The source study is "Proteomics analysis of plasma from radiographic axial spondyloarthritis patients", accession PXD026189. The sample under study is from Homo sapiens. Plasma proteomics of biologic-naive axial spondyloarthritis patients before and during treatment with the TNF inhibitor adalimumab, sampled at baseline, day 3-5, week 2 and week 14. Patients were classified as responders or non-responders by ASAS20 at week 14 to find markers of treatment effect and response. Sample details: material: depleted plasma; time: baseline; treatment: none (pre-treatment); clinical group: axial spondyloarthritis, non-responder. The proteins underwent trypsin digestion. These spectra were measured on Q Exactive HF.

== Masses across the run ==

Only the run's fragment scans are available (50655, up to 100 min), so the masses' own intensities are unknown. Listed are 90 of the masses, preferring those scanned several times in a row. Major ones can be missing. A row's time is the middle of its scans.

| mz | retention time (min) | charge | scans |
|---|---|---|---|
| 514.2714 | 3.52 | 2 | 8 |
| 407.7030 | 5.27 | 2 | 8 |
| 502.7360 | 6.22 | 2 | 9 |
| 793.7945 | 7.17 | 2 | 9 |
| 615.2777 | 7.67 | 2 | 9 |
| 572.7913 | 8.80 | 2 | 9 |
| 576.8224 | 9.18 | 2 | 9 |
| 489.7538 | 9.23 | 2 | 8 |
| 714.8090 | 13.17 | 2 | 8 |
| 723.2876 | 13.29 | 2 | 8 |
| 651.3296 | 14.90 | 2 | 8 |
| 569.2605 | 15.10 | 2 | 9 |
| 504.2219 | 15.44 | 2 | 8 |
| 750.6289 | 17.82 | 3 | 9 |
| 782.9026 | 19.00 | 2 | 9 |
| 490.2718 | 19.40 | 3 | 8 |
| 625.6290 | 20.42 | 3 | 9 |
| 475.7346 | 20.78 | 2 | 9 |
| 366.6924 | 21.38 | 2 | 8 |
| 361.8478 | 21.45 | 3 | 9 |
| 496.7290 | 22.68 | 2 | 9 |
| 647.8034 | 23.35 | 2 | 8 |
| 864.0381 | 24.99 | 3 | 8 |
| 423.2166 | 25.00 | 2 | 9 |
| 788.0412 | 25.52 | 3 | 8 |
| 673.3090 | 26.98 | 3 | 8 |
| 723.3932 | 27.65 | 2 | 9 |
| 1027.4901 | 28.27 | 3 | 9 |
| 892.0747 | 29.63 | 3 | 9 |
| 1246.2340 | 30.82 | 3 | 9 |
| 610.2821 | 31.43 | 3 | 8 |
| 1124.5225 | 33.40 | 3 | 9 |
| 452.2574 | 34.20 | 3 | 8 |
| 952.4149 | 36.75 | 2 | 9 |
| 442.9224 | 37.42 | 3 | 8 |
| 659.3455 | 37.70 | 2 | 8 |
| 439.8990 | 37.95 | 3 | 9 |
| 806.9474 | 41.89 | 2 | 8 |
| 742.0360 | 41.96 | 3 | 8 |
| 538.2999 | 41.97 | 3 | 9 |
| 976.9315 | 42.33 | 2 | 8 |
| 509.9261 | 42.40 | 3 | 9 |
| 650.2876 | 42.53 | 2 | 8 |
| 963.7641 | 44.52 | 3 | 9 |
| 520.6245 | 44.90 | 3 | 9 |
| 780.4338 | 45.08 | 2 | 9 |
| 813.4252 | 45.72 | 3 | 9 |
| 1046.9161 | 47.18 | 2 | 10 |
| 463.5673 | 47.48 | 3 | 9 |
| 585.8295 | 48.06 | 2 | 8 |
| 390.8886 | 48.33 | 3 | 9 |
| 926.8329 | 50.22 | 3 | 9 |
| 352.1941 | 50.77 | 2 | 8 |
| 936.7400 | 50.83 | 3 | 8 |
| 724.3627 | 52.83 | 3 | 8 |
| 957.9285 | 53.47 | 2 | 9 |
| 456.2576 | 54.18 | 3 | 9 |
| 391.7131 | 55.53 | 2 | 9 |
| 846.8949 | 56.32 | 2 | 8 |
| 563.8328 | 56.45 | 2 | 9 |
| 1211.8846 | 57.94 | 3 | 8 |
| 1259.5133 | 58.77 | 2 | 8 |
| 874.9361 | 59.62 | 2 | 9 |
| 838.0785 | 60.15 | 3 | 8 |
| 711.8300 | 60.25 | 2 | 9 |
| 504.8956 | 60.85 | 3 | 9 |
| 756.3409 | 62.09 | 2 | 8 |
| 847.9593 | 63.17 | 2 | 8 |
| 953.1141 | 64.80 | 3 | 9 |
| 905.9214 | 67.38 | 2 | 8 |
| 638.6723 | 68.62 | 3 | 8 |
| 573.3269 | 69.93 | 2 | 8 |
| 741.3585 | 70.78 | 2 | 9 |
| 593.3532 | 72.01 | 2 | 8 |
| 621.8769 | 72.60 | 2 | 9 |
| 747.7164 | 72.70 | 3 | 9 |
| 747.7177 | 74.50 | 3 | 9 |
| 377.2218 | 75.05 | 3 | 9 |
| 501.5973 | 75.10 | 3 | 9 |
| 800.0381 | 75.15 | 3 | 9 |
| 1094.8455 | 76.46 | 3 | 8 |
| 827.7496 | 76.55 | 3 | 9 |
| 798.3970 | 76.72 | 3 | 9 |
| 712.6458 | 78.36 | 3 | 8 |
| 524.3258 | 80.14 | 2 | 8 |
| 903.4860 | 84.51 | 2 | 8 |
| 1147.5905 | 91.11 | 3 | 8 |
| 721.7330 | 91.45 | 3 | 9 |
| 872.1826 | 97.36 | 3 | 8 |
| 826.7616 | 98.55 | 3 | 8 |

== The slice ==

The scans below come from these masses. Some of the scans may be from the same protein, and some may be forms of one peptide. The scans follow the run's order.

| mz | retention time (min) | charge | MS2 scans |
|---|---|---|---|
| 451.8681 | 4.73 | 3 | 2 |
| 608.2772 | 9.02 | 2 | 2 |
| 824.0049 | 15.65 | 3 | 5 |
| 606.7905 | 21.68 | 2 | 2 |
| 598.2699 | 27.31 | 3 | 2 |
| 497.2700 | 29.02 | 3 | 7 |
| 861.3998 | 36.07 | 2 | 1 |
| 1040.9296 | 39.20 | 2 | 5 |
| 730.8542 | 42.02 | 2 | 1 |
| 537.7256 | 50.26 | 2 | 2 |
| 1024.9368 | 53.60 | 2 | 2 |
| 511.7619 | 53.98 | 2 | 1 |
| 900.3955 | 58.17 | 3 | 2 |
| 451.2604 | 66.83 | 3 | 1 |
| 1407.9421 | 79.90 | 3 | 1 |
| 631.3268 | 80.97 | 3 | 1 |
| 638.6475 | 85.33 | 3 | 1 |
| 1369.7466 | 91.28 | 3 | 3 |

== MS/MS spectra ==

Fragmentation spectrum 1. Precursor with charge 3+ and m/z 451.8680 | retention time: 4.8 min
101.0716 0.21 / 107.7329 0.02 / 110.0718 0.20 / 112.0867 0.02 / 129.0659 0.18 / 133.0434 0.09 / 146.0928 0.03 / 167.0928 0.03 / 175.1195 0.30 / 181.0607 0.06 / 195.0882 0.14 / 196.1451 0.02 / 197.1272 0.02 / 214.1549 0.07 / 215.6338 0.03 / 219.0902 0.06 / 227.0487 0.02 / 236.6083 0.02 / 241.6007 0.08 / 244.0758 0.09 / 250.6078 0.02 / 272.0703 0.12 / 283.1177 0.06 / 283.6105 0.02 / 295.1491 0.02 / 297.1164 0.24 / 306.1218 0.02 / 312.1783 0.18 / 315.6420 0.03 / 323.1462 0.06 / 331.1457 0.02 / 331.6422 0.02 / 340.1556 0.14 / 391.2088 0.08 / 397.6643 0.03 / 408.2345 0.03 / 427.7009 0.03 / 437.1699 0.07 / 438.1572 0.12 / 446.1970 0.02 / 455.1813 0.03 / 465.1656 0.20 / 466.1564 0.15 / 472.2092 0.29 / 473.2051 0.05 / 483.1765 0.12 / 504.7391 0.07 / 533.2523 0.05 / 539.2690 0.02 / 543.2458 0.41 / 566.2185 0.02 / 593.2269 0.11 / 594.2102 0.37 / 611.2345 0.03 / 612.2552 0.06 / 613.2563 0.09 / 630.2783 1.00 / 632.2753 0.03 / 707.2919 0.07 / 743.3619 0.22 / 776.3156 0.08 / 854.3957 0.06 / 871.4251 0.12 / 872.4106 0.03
Candidate sequences:
  QC(cam)GHQISAC(cam)HR [firm]
Protein: Plasma kallikrein (KLKB1, P03952)
Fragment assignments: 101.0716 = a1, 110.0718 = immonium H, 112.0867 = immonium R-NH3, 133.0434 = immonium C(cam), 167.0928 = internal-GH-CO, 175.1195 = y1, 195.0882 = internal-GH, 236.6083 = y3(2+), 272.0703 = b2-NH3, 295.1491 = y2-NH3, 297.1164 = b5-H2O(2+), 306.1218 = b5(2+), 312.1783 = y2, 315.6420 = y5(2+), 323.1462 = internal-GHQ, 397.6643 = b7-NH3(2+), 427.7009 = y7-NH3(2+), 446.1970 = parent-NH3(3+), 455.1813 = y3-NH3, 465.1656 = b4-H2O, 472.2092 = y3, 483.1765 = b4, 504.7391 = y8(2+), 533.2523 = y9(2+), 543.2458 = y4, 593.2269 = b5-H2O, 594.2102 = b5-NH3, 611.2345 = b5, 613.2563 = y5-NH3, 630.2783 = y5, 707.2919 = b6-NH3, 743.3619 = y6, 854.3957 = y7-NH3, 871.4251 = y7

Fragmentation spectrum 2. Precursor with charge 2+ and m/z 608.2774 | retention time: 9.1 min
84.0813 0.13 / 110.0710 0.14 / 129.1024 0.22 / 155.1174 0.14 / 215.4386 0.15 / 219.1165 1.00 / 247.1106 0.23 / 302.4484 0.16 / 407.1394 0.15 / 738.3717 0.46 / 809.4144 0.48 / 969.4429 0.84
Candidate sequences:
  M(ox)VC(cam)AGYKEGGK [good]
Protein: Plasma kallikrein (KLKB1, P03952)
Fragment assignments: 84.0813 = immonium K-NH3, 129.1024 = y1-H2O, 219.1165 = a2, 247.1106 = b2, 407.1394 = b3, 738.3717 = y7, 809.4144 = y8, 969.4429 = y9

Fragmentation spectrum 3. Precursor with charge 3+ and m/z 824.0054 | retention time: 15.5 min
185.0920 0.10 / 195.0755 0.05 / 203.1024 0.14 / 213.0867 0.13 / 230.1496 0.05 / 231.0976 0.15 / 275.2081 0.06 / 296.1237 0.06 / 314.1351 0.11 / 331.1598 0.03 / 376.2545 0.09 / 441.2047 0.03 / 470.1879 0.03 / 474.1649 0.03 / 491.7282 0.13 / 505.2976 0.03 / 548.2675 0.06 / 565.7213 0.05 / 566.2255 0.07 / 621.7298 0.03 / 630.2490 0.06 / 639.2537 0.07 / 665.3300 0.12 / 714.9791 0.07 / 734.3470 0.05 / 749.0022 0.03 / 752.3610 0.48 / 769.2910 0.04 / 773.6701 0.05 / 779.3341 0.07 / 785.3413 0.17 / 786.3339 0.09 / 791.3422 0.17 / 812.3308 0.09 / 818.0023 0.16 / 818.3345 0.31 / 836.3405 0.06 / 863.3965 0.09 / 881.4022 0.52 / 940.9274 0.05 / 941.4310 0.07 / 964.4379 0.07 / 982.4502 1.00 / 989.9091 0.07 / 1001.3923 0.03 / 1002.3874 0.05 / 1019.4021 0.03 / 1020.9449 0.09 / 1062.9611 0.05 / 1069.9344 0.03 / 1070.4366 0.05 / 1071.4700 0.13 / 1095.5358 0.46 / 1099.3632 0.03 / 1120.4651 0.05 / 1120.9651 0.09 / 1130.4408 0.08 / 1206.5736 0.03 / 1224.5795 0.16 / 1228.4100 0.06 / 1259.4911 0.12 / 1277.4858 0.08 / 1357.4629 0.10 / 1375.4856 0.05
Candidate sequences: unknown

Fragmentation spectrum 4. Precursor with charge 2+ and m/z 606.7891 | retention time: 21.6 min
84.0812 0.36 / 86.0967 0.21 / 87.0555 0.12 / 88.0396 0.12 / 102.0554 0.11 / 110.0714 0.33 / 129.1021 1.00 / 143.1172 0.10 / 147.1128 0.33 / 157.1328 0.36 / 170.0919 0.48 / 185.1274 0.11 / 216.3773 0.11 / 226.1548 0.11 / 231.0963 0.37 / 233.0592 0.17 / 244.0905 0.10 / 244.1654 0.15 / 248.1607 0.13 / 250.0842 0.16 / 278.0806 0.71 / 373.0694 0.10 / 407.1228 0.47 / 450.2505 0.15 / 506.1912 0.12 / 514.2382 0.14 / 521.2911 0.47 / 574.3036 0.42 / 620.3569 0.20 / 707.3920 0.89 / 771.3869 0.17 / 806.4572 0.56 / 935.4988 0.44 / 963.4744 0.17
Candidate sequences:
  NM(diox)EVSVATTTK [good]
Protein: Apolipoprotein B-100 (APOB, P04114)
Fragment assignments: 84.0812 = immonium K-NH3, 87.0555 = a1, 102.0554 = immonium E, 129.1021 = y1-H2O, 147.1128 = y1, 248.1607 = y2, 250.0842 = a2, 278.0806 = b2, 407.1228 = b3, 450.2505 = y4, 506.1912 = b4, 521.2911 = y5, 620.3569 = y6, 707.3920 = y7, 806.4572 = y8, 935.4988 = y9

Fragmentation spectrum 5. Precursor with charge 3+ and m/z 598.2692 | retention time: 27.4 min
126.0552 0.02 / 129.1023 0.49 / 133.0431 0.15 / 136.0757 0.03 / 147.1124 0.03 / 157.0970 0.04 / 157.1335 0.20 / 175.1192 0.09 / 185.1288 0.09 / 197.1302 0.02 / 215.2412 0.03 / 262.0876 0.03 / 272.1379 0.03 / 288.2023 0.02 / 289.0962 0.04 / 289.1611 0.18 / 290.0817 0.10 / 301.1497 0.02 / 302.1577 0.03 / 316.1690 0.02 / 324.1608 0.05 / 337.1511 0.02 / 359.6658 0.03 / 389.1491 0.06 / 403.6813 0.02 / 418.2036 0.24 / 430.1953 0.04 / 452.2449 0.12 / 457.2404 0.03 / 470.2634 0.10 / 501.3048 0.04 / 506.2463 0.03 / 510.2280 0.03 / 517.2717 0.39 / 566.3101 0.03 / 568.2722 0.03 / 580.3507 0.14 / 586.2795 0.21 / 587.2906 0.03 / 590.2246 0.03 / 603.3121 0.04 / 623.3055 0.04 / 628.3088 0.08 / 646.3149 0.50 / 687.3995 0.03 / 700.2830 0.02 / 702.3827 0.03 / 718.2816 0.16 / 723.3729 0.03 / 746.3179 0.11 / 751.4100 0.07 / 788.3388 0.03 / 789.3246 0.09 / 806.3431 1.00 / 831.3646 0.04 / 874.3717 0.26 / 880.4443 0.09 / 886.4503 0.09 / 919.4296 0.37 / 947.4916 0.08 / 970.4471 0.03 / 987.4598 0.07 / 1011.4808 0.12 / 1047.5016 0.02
Candidate sequences:
  GVKGDEC(cam)QLC(cam)EVENR [firm]
Protein: Attractin (ATRN, O75882)
Fragment assignments: 129.1023 = a2, 133.0431 = immonium C(cam), 157.0970 = b2, 175.1192 = y1, 262.0876 = internal-EC(cam)-CO, 272.1379 = y2-NH3, 289.0962 = internal-C(cam)Q, 289.1611 = y2, 290.0817 = internal-EC(cam), 301.1497 = internal-KGD, 389.1491 = internal-C(cam)EV, 403.6813 = y6(2+), 418.2036 = y3, 430.1953 = internal-KGDE, 457.2404 = b5, 517.2717 = y4, 568.2722 = b6-H2O, 586.2795 = b6, 628.3088 = y5-H2O, 646.3149 = y5, 746.3179 = b7, 788.3388 = y6-H2O, 789.3246 = y6-NH3, 806.3431 = y6, 874.3717 = b8, 919.4296 = y7, 987.4598 = b9, 1047.5016 = y8
Probably co-isolated: AIMEKLEM(ox)SK (2+, m/z 598.31): 147.1124 = y1, 185.1288 = b2, 316.1690 = b3, 623.3055 = y5, 880.4443 = y7, 1011.4808 = y8

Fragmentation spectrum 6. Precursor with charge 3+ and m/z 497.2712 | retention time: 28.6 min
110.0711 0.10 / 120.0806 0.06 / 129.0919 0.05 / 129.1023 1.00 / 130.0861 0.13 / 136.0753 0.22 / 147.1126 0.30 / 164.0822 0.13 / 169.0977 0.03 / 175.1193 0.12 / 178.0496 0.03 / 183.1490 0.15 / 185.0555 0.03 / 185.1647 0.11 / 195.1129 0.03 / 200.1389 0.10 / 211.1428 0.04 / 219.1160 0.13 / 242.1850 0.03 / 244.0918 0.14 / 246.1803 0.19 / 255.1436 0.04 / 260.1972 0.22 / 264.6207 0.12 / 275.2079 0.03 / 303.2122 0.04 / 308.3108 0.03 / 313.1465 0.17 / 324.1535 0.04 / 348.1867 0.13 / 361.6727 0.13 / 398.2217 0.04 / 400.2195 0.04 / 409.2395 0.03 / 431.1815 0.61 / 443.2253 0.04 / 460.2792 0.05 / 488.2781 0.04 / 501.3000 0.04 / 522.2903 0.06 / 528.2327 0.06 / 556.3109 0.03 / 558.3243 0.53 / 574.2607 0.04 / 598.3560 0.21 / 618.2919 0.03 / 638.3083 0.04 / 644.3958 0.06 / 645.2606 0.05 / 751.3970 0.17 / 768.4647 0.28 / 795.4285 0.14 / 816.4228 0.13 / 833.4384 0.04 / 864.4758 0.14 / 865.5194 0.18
Candidate sequences:
  NRC(cam)PPPPLPINSK [firm]
Protein: Coagulation factor XIII B chain (F13B, P05160)
Fragment assignments: 129.1023 = y1-H2O, 130.0861 = y1-NH3, 147.1126 = y1, 264.6207 = b4(2+), 313.1465 = b5(2+), 348.1867 = y3, 361.6727 = b6(2+), 431.1815 = b3, 528.2327 = b4, 558.3243 = y5, 768.4647 = y7, 865.5194 = y8

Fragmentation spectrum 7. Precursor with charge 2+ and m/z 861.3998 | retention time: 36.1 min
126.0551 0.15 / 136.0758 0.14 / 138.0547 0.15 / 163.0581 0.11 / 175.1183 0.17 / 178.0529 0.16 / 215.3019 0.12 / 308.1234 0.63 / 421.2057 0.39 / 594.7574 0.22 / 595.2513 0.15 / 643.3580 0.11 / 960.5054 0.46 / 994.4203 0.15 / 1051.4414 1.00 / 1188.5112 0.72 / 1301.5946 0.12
Candidate sequences:
  SGYLLHGSNEITC(cam)N(deam)R [tentative]
  SGYLLHGSN(deam)EITC(cam)NR [speculative]
The site of the modification is ambiguous.
Protein: Coagulation factor XIII B chain (F13B, P05160)
Fragment assignments under the best match: 136.0758 = immonium Y, 175.1183 = y1, 308.1234 = b3, 421.2057 = b4, 594.7574 = y10(2+), 994.4203 = y8, 1051.4414 = y9, 1188.5112 = y10, 1301.5946 = y11

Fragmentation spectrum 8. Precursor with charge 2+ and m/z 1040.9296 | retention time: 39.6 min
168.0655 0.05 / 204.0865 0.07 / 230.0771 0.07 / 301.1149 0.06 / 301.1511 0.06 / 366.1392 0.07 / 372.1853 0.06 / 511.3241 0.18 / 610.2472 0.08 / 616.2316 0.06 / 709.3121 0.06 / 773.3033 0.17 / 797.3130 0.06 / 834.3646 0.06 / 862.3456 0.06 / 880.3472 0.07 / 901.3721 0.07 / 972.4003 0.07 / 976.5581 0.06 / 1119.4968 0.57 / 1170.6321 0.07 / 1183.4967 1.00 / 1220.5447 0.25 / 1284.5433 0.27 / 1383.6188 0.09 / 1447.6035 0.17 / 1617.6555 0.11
Candidate sequences:
  GGDVASM(ox)YTPNAQYC(cam)QM(ox)R [good]
Protein: Plasma kallikrein (KLKB1, P03952)
Fragment assignments: 230.0771 = b3, 610.2472 = y4, 709.3121 = y5-CH4SO, 773.3033 = y5, 797.3130 = b8, 834.3646 = b9-CH4SO, 880.3472 = b9-H2O, 901.3721 = y6, 972.4003 = y7, 1119.4968 = y9-CH4SO, 1183.4967 = y9, 1220.5447 = y10-CH4SO, 1284.5433 = y10, 1447.6035 = y11

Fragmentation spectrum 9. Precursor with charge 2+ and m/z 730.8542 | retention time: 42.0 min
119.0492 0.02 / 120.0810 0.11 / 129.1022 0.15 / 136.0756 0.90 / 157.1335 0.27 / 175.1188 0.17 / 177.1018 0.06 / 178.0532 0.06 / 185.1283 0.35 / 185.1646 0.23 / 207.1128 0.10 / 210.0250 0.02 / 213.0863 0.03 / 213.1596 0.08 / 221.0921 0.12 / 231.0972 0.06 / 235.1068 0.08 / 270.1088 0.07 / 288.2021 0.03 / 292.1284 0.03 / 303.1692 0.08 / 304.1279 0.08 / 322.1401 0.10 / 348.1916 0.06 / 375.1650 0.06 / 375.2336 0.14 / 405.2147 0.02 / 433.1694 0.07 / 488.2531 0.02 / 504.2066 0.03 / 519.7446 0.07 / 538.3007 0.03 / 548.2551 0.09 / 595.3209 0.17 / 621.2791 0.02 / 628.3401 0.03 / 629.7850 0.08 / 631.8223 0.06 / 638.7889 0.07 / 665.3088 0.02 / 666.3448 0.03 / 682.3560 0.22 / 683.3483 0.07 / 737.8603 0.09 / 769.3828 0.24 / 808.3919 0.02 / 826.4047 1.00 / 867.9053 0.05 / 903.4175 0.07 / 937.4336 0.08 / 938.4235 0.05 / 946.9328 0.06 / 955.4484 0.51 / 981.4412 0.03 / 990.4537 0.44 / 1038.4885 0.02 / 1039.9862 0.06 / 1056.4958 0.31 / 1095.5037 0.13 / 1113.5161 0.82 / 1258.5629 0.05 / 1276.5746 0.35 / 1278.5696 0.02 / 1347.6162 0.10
Candidate sequences:
  IAYGTQ(deam)GSSGYSLR [firm]
Protein: Plasma kallikrein (KLKB1, P03952)
Fragment assignments: 136.0756 = immonium Y, 157.1335 = a2, 175.1188 = y1, 185.1283 = b2, 207.1128 = internal-AY-CO, 213.0863 = internal-TQ(deam)-H2O, 221.0921 = internal-YG, 231.0972 = internal-TQ(deam), 235.1068 = internal-AY, 288.2021 = y2, 292.1284 = internal-AYG, 304.1279 = internal-YGT-H2O, 322.1401 = internal-YGT, 348.1916 = b3, 375.2336 = y3, 405.2147 = b4, 488.2531 = b5-H2O, 519.7446 = y10-H2O(2+), 538.3007 = y4, 548.2551 = y11-H2O(2+), 595.3209 = y5, 629.7850 = y12-H2O(2+), 638.7889 = y12(2+), 665.3088 = y13-H2O(2+), 682.3560 = y6, 769.3828 = y7, 808.3919 = y8-H2O, 826.4047 = y8, 937.4336 = y9-H2O, 938.4235 = y9-NH3, 955.4484 = y9, 1038.4885 = y10-H2O, 1056.4958 = y10, 1095.5037 = y11-H2O, 1113.5161 = y11, 1258.5629 = y12-H2O, 1276.5746 = y12, 1347.6162 = y13

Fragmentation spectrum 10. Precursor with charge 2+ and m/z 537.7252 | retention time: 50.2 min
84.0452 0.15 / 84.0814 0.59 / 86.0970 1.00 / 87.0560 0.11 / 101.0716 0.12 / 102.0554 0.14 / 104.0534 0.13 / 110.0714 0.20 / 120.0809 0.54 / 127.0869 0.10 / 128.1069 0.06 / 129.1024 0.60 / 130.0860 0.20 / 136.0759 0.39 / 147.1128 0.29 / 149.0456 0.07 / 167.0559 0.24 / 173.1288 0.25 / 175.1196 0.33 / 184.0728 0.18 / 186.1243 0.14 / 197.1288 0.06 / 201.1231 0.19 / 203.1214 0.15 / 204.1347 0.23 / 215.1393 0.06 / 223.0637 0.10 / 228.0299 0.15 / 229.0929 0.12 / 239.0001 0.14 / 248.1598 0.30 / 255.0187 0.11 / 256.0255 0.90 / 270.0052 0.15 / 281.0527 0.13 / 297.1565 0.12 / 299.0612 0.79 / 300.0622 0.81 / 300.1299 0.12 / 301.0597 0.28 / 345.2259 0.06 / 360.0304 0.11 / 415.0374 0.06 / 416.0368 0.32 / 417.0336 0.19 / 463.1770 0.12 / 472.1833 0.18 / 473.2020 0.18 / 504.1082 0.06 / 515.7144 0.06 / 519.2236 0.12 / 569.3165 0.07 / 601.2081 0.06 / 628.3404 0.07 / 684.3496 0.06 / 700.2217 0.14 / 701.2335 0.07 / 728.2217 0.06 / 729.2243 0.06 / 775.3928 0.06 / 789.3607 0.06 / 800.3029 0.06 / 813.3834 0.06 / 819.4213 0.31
Candidate sequences:
  NNALDFVTK + an iron(III) ion in place of three protons (+52.911 Da) (site open) [tentative]
Protein: Apolipoprotein B-100 (APOB, P04114), if the peptide is right
Fragment assignments: 84.0814 = immonium K-NH3, 86.0970 = immonium L/I, 87.0560 = a1, 120.0809 = immonium F, 129.1024 = y1-H2O, 130.0860 = y1-NH3, 147.1128 = y1, 229.0929 = b2, 248.1598 = y2, 300.1299 = b3, 700.2217 = a6, 728.2217 = b6

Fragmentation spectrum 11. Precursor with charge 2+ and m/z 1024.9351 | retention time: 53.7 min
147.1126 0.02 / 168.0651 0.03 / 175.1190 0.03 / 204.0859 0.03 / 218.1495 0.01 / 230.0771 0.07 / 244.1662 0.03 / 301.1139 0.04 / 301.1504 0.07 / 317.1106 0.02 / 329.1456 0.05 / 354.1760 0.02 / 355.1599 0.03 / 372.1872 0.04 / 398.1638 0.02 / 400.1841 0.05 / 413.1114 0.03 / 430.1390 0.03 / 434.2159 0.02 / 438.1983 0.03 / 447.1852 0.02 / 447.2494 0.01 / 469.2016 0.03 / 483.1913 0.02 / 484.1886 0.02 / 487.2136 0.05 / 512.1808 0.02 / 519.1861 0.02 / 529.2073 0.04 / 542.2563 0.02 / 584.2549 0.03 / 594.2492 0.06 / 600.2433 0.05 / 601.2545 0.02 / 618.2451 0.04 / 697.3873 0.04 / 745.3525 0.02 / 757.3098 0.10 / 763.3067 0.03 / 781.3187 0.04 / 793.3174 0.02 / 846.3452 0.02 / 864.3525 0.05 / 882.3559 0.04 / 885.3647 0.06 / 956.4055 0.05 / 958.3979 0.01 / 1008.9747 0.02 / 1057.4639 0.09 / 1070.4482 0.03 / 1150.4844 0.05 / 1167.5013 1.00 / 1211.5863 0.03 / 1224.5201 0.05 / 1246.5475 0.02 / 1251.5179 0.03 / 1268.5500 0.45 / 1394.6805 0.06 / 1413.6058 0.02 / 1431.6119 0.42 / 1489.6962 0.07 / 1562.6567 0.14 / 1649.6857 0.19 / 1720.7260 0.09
Candidate sequences:
  GGDVASMYTPNAQYC(cam)QMR [firm]
Protein: Plasma kallikrein (KLKB1, P03952)
Fragment assignments: 175.1190 = y1, 230.0771 = b3, 301.1504 = a4, 329.1456 = b4, 372.1872 = a5, 400.1841 = b5, 434.2159 = y3, 469.2016 = b6-H2O, 483.1913 = internal-SMYT, 487.2136 = b6, 584.2549 = y9(2+), 594.2492 = y4, 600.2433 = b7-H2O, 757.3098 = y5, 763.3067 = b8-H2O, 781.3187 = b8, 864.3525 = b9-H2O, 882.3559 = b9, 885.3647 = y6, 956.4055 = y7, 1070.4482 = y8, 1150.4844 = y9-NH3, 1167.5013 = y9, 1251.5179 = y10-NH3, 1268.5500 = y10, 1413.6058 = y11-H2O, 1431.6119 = y11, 1562.6567 = y12, 1649.6857 = y13, 1720.7260 = y14

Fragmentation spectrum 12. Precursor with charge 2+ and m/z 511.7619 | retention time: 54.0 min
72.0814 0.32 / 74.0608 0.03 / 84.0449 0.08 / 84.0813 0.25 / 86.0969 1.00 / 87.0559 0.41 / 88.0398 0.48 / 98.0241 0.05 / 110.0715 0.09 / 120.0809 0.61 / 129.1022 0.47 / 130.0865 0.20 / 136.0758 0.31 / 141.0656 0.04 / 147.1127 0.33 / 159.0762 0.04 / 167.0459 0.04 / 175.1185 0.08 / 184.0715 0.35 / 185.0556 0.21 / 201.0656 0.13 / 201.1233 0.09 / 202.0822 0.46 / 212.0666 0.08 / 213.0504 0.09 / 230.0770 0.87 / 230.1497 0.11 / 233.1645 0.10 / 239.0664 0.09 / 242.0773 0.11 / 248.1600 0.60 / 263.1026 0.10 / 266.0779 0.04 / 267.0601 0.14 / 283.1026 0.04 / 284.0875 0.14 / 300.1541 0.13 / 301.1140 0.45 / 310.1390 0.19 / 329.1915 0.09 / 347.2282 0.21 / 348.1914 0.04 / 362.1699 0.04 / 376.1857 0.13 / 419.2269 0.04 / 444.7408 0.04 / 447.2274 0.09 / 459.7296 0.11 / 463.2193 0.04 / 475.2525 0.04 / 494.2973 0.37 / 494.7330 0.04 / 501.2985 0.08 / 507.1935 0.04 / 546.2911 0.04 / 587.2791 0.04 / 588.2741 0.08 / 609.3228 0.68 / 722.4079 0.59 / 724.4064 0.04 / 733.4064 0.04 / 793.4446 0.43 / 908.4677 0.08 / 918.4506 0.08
Candidate sequences:
  NN(deam)ALDFVTK [fair]
  N(deam)NALDFVTK [speculative]
The site of the modification is ambiguous.
Protein: Apolipoprotein B-100 (APOB, P04114)
Fragment assignments under the best match: 72.0814 = immonium V, 74.0608 = immonium T, 84.0813 = immonium K-NH3, 86.0969 = immonium L/I, 87.0559 = a1, 88.0398 = immonium D, 120.0809 = immonium F, 129.1022 = y1-H2O, 130.0865 = y1-NH3, 147.1127 = y1, 201.1233 = internal-VT, 202.0822 = a2, 212.0666 = b2-H2O, 213.0504 = b2-NH3, 230.0770 = b2, 230.1497 = y2-H2O, 248.1600 = y2, 263.1026 = internal-DF, 283.1026 = b3-H2O, 284.0875 = b3-NH3, 300.1541 = internal-N(deam)AL, 301.1140 = b3, 347.2282 = y3, 348.1914 = internal-FVT, 362.1699 = internal-DFV, 376.1857 = internal-LDF, 463.2193 = internal-DFVT, 475.2525 = internal-LDFV, 494.2973 = y4, 609.3228 = y5, 722.4079 = y6, 793.4446 = y7, 908.4677 = y8

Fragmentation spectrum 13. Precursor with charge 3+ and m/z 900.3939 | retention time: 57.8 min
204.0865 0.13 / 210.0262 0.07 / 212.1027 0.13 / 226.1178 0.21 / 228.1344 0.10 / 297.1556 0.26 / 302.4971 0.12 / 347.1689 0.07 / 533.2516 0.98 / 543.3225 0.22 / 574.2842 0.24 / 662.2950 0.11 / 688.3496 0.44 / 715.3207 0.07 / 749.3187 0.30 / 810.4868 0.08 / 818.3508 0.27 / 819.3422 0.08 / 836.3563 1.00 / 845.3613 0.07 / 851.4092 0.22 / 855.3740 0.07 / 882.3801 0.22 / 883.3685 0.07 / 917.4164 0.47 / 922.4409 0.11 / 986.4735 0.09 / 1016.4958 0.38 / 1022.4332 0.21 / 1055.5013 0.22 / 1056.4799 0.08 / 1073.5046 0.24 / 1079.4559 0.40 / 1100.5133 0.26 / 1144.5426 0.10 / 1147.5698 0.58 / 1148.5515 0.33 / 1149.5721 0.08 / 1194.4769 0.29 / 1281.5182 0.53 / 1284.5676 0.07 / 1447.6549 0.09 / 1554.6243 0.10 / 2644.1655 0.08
Candidate sequences:
  TTGGKDEEVVQC(cam)LSDGWSSQ(deam)PTC(cam)R isolated at M+1 [good]
Protein: Coagulation factor XIII B chain (F13B, P05160)
Fragment assignments: 228.1344 = internal-VQ, 533.2516 = y4, 662.2950 = y5, 749.3187 = y6, 818.3508 = b8, 819.3422 = y7-NH3, 836.3563 = y7, 882.3801 = y15-H2O(2+), 917.4164 = b9, 1016.4958 = b10, 1022.4332 = y8, 1079.4559 = y9, 1144.5426 = b11, 1194.4769 = y10, 1281.5182 = y11, 1554.6243 = y13

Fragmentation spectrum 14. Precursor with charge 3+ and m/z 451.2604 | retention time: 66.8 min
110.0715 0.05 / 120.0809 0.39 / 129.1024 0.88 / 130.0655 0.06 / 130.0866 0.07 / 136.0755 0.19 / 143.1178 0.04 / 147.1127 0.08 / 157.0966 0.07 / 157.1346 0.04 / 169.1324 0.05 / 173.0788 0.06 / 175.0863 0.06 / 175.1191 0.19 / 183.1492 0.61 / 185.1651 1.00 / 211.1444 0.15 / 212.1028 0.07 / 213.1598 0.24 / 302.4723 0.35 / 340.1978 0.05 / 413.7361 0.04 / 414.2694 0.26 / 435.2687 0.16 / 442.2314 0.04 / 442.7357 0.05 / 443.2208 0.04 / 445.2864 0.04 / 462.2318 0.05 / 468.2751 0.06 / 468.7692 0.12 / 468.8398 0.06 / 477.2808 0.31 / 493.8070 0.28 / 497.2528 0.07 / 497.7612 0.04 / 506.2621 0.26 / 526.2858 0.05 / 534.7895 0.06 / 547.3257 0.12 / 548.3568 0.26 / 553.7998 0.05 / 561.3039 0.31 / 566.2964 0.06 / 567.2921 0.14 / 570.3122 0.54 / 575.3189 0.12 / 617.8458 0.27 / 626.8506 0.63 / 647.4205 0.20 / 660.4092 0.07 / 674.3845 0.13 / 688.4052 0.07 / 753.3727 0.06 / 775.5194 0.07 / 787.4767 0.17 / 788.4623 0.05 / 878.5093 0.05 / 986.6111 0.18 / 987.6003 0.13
Candidate sequences: no confident match

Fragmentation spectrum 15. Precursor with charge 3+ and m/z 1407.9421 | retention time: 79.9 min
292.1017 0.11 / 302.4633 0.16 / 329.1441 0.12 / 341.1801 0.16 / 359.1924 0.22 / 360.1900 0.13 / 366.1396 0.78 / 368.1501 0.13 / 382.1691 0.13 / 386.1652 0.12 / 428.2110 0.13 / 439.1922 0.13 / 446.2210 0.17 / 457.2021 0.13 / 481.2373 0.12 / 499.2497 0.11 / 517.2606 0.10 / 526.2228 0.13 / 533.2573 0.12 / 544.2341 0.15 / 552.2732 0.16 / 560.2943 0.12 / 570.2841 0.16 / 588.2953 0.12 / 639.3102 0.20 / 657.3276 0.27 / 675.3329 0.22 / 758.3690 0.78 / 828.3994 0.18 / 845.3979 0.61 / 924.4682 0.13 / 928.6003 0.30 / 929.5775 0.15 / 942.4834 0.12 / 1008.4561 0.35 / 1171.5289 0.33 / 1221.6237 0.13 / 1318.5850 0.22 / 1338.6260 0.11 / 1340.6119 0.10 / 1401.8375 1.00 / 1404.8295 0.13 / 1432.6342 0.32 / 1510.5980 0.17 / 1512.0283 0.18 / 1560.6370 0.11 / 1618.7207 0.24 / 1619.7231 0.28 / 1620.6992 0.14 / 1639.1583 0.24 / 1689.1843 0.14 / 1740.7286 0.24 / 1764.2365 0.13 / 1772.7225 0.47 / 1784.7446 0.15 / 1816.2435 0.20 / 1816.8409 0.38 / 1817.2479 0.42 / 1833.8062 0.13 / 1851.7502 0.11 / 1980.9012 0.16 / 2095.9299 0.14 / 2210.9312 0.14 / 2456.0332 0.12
Candidate sequences:
  GISTSAASPAVGTVGM(ox)DMDEDDDFSKWNFYYSPQSSPDK isolated at M+3 [tentative]
  GISTSAASPAVGTVGMDM(ox)DEDDDFSKWNFYYSPQSSPDK isolated at M+3 [tentative]
The site of the modification is ambiguous.
Protein: Apolipoprotein B-100 (APOB, P04114)
Fragment assignments under the best match: 341.1801 = b4-H2O, 359.1924 = b4, 428.2110 = b5-H2O, 446.2210 = b5, 499.2497 = b6-H2O, 517.2606 = b6, 533.2573 = y5, 570.2841 = b7-H2O, 588.2953 = b7, 657.3276 = b8-H2O, 675.3329 = b8, 758.3690 = y7, 845.3979 = y8, 924.4682 = b11-H2O, 942.4834 = b11, 1008.4561 = y9, 1171.5289 = y10, 1318.5850 = y11, 1432.6342 = y12, 1510.5980 = y25(2+), 1618.7207 = y13, 1619.7231 = y13 13C, 1639.1583 = y28(2+), 1740.7286 = y31-CH4SO(2+), 1764.2365 = y31-NH3(2+), 1772.7225 = y31(2+), 1816.2435 = y32(2+), 1816.8409 = y15-NH3, 1851.7502 = y33(2+), 1980.9012 = y16, 2095.9299 = y17, 2210.9312 = y18

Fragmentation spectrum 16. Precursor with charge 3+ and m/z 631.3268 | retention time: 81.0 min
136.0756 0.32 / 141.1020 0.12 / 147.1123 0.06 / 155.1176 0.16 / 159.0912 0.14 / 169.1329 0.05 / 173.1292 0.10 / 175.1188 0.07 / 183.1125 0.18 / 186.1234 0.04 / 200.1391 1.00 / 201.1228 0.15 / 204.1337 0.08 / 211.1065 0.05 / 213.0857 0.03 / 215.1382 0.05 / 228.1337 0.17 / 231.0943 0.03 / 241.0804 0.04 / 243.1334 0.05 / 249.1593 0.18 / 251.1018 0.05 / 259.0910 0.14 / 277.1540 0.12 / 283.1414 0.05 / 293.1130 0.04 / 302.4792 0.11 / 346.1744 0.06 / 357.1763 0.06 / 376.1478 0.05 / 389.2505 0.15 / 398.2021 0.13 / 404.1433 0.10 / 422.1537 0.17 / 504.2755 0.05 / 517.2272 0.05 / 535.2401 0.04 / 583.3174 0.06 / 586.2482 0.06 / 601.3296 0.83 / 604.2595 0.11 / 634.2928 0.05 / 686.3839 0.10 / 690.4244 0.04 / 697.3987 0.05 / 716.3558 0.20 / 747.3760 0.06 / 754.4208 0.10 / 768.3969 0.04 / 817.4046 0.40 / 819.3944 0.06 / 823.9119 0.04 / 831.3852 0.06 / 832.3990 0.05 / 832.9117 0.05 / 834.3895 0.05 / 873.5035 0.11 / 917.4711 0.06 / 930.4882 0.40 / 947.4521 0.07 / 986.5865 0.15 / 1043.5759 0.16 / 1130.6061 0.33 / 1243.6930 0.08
Candidate sequences:
  NIQ(deam)EYLSILTDPDGKGK [firm]
Protein: Apolipoprotein B-100 (APOB, P04114)
Fragment assignments: 136.0756 = immonium Y, 147.1123 = y1, 173.1292 = internal-LS-CO, 183.1125 = internal-LS-H2O, 186.1234 = y2-H2O, 200.1391 = a2, 201.1228 = internal-LS, 204.1337 = y2, 211.1065 = b2-NH3, 213.0857 = internal-DP, 215.1382 = internal-LT, 228.1337 = b2, 241.0804 = internal-Q(deam)E-H2O, 243.1334 = internal-IQ(deam), 249.1593 = internal-YL-CO, 259.0910 = internal-Q(deam)E, 277.1540 = internal-YL, 293.1130 = internal-EY, 357.1763 = b3, 389.2505 = y4, 398.2021 = internal-PDGK, 404.1433 = internal-Q(deam)EY-H2O, 422.1537 = internal-Q(deam)EY, 504.2755 = y5, 535.2401 = internal-IQ(deam)EY, 583.3174 = y6-H2O, 601.3296 = y6, 716.3558 = y7, 768.3969 = y14(2+), 817.4046 = y8, 823.9119 = y15-H2O(2+), 831.3852 = b7-H2O, 930.4882 = y9, 1043.5759 = y10, 1130.6061 = y11, 1243.6930 = y12

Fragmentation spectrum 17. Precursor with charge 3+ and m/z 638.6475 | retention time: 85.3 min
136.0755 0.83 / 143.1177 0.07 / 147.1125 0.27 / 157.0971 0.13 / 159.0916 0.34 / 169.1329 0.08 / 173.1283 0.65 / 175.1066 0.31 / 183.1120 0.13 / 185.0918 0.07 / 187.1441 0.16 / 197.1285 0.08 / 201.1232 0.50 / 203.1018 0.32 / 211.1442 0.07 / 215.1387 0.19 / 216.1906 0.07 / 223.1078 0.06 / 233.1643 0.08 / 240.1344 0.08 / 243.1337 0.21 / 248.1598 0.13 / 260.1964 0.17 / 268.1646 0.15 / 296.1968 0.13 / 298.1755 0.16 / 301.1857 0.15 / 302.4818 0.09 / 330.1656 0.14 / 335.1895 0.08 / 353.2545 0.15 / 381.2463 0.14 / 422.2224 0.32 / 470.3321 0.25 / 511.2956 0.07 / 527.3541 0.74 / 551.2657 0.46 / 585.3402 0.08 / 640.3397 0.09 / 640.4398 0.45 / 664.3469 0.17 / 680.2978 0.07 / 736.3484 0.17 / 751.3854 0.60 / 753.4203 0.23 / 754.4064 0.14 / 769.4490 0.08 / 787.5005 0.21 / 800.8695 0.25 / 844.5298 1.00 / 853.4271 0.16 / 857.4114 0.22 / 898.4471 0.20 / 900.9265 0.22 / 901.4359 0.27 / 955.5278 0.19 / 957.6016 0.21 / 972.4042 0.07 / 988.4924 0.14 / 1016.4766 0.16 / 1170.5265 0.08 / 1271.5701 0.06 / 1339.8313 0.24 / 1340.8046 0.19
Candidate sequences: none found

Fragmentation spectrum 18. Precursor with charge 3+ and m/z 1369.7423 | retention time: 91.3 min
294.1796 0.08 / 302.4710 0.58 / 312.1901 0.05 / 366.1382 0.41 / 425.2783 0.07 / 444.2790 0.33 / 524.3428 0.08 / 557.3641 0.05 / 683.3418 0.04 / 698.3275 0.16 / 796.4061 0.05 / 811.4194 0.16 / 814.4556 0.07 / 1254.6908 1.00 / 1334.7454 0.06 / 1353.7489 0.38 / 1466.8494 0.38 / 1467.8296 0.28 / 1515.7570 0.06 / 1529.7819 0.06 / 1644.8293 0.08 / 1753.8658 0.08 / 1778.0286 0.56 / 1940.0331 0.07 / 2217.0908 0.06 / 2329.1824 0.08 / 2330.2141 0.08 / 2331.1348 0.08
Candidate sequences:
  SVSDGIAALDLNAVAN(deam)KIADFELPTIIVPEQTIEIPSIK isolated at M+1 [speculative]
  SVSDGIAALDLN(deam)AVANKIADFELPTIIVPEQTIEIPSIK isolated at M+1 [speculative]
  SVSDGIAALDLN(deam)AVAN(deam)KIADFELPTIIVPEQTIEIPSIK [speculative]
Either deamidation, or the instrument picked a heavier isotope.
Protein: Apolipoprotein B-100 (APOB, P04114), if the peptide is right
Fragment assignments under the best match: 294.1796 = internal-LPT-H2O, 312.1901 = internal-LPT, 444.2790 = y4, 524.3428 = internal-PTIIV, 557.3641 = y5, 683.3418 = b8-H2O, 796.4061 = b9-H2O, 1254.6908 = y11, 1353.7489 = y12, 1466.8494 = y13, 1778.0286 = y16, 2329.1824 = b23

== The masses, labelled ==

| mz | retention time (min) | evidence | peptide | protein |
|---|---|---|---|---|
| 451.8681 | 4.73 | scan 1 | QC(cam)GHQISAC(cam)HR | KLKB1 |
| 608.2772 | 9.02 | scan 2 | M(ox)VC(cam)AGYKEGGK | KLKB1 |
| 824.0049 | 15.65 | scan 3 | unlabelled | - |
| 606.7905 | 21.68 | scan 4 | NM(diox)EVSVATTTK | APOB |
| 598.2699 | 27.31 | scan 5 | GVKGDEC(cam)QLC(cam)EVENR | ATRN |
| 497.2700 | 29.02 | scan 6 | NRC(cam)PPPPLPINSK | F13B |
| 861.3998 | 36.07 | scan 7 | SGYLLHGSNEITC(cam)N(deam)R (site uncertain) | F13B |
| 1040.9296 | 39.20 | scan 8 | GGDVASM(ox)YTPNAQYC(cam)QM(ox)R | KLKB1 |
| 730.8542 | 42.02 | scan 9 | IAYGTQ(deam)GSSGYSLR | KLKB1 |
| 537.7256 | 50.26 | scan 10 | NNALDFVTK + an iron(III) ion in place of three protons (+52.911 Da) (site open) (uncertain) | APOB, if the peptide is right |
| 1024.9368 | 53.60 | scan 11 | GGDVASMYTPNAQYC(cam)QMR | KLKB1 |
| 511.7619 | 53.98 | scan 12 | NN(deam)ALDFVTK (site uncertain) | APOB |
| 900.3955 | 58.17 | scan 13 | TTGGKDEEVVQC(cam)LSDGWSSQ(deam)PTC(cam)R isolated at M+1 | F13B |
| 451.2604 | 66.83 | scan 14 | unlabelled | - |
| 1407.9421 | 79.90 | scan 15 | GISTSAASPAVGTVGM(ox)DMDEDDDFSKWNFYYSPQSSPDK isolated at M+3 (site uncertain) | APOB |
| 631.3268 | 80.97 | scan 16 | NIQ(deam)EYLSILTDPDGKGK | APOB |
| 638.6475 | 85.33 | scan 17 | unlabelled | - |
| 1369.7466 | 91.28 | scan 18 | SVSDGIAALDLNAVAN(deam)KIADFELPTIIVPEQTIEIPSIK isolated at M+1 (only a guess) | APOB, if the peptide is right |

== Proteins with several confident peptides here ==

- Scans 1, 2, 8, 9 and 11: 4 peptides of Plasma kallikrein (KLKB1, P03952). These scans cover residues 33-50, 103-113, 360-373 and 561-571 of its 638 residues.
- Scans 4, 12, 15 and 16: 4 peptides of Apolipoprotein B-100 (APOB, P04114). These scans cover residues 3213-3221, 3420-3430, 3996-4034 and 4447-4463 of its 4563 residues. Scans 10 and 18 may belong here too.
- Scans 6, 7 and 13: 3 peptides of Coagulation factor XIII B chain (F13B, P05160). These scans cover residues 124-147, 272-284 and 366-380 of its 661 residues.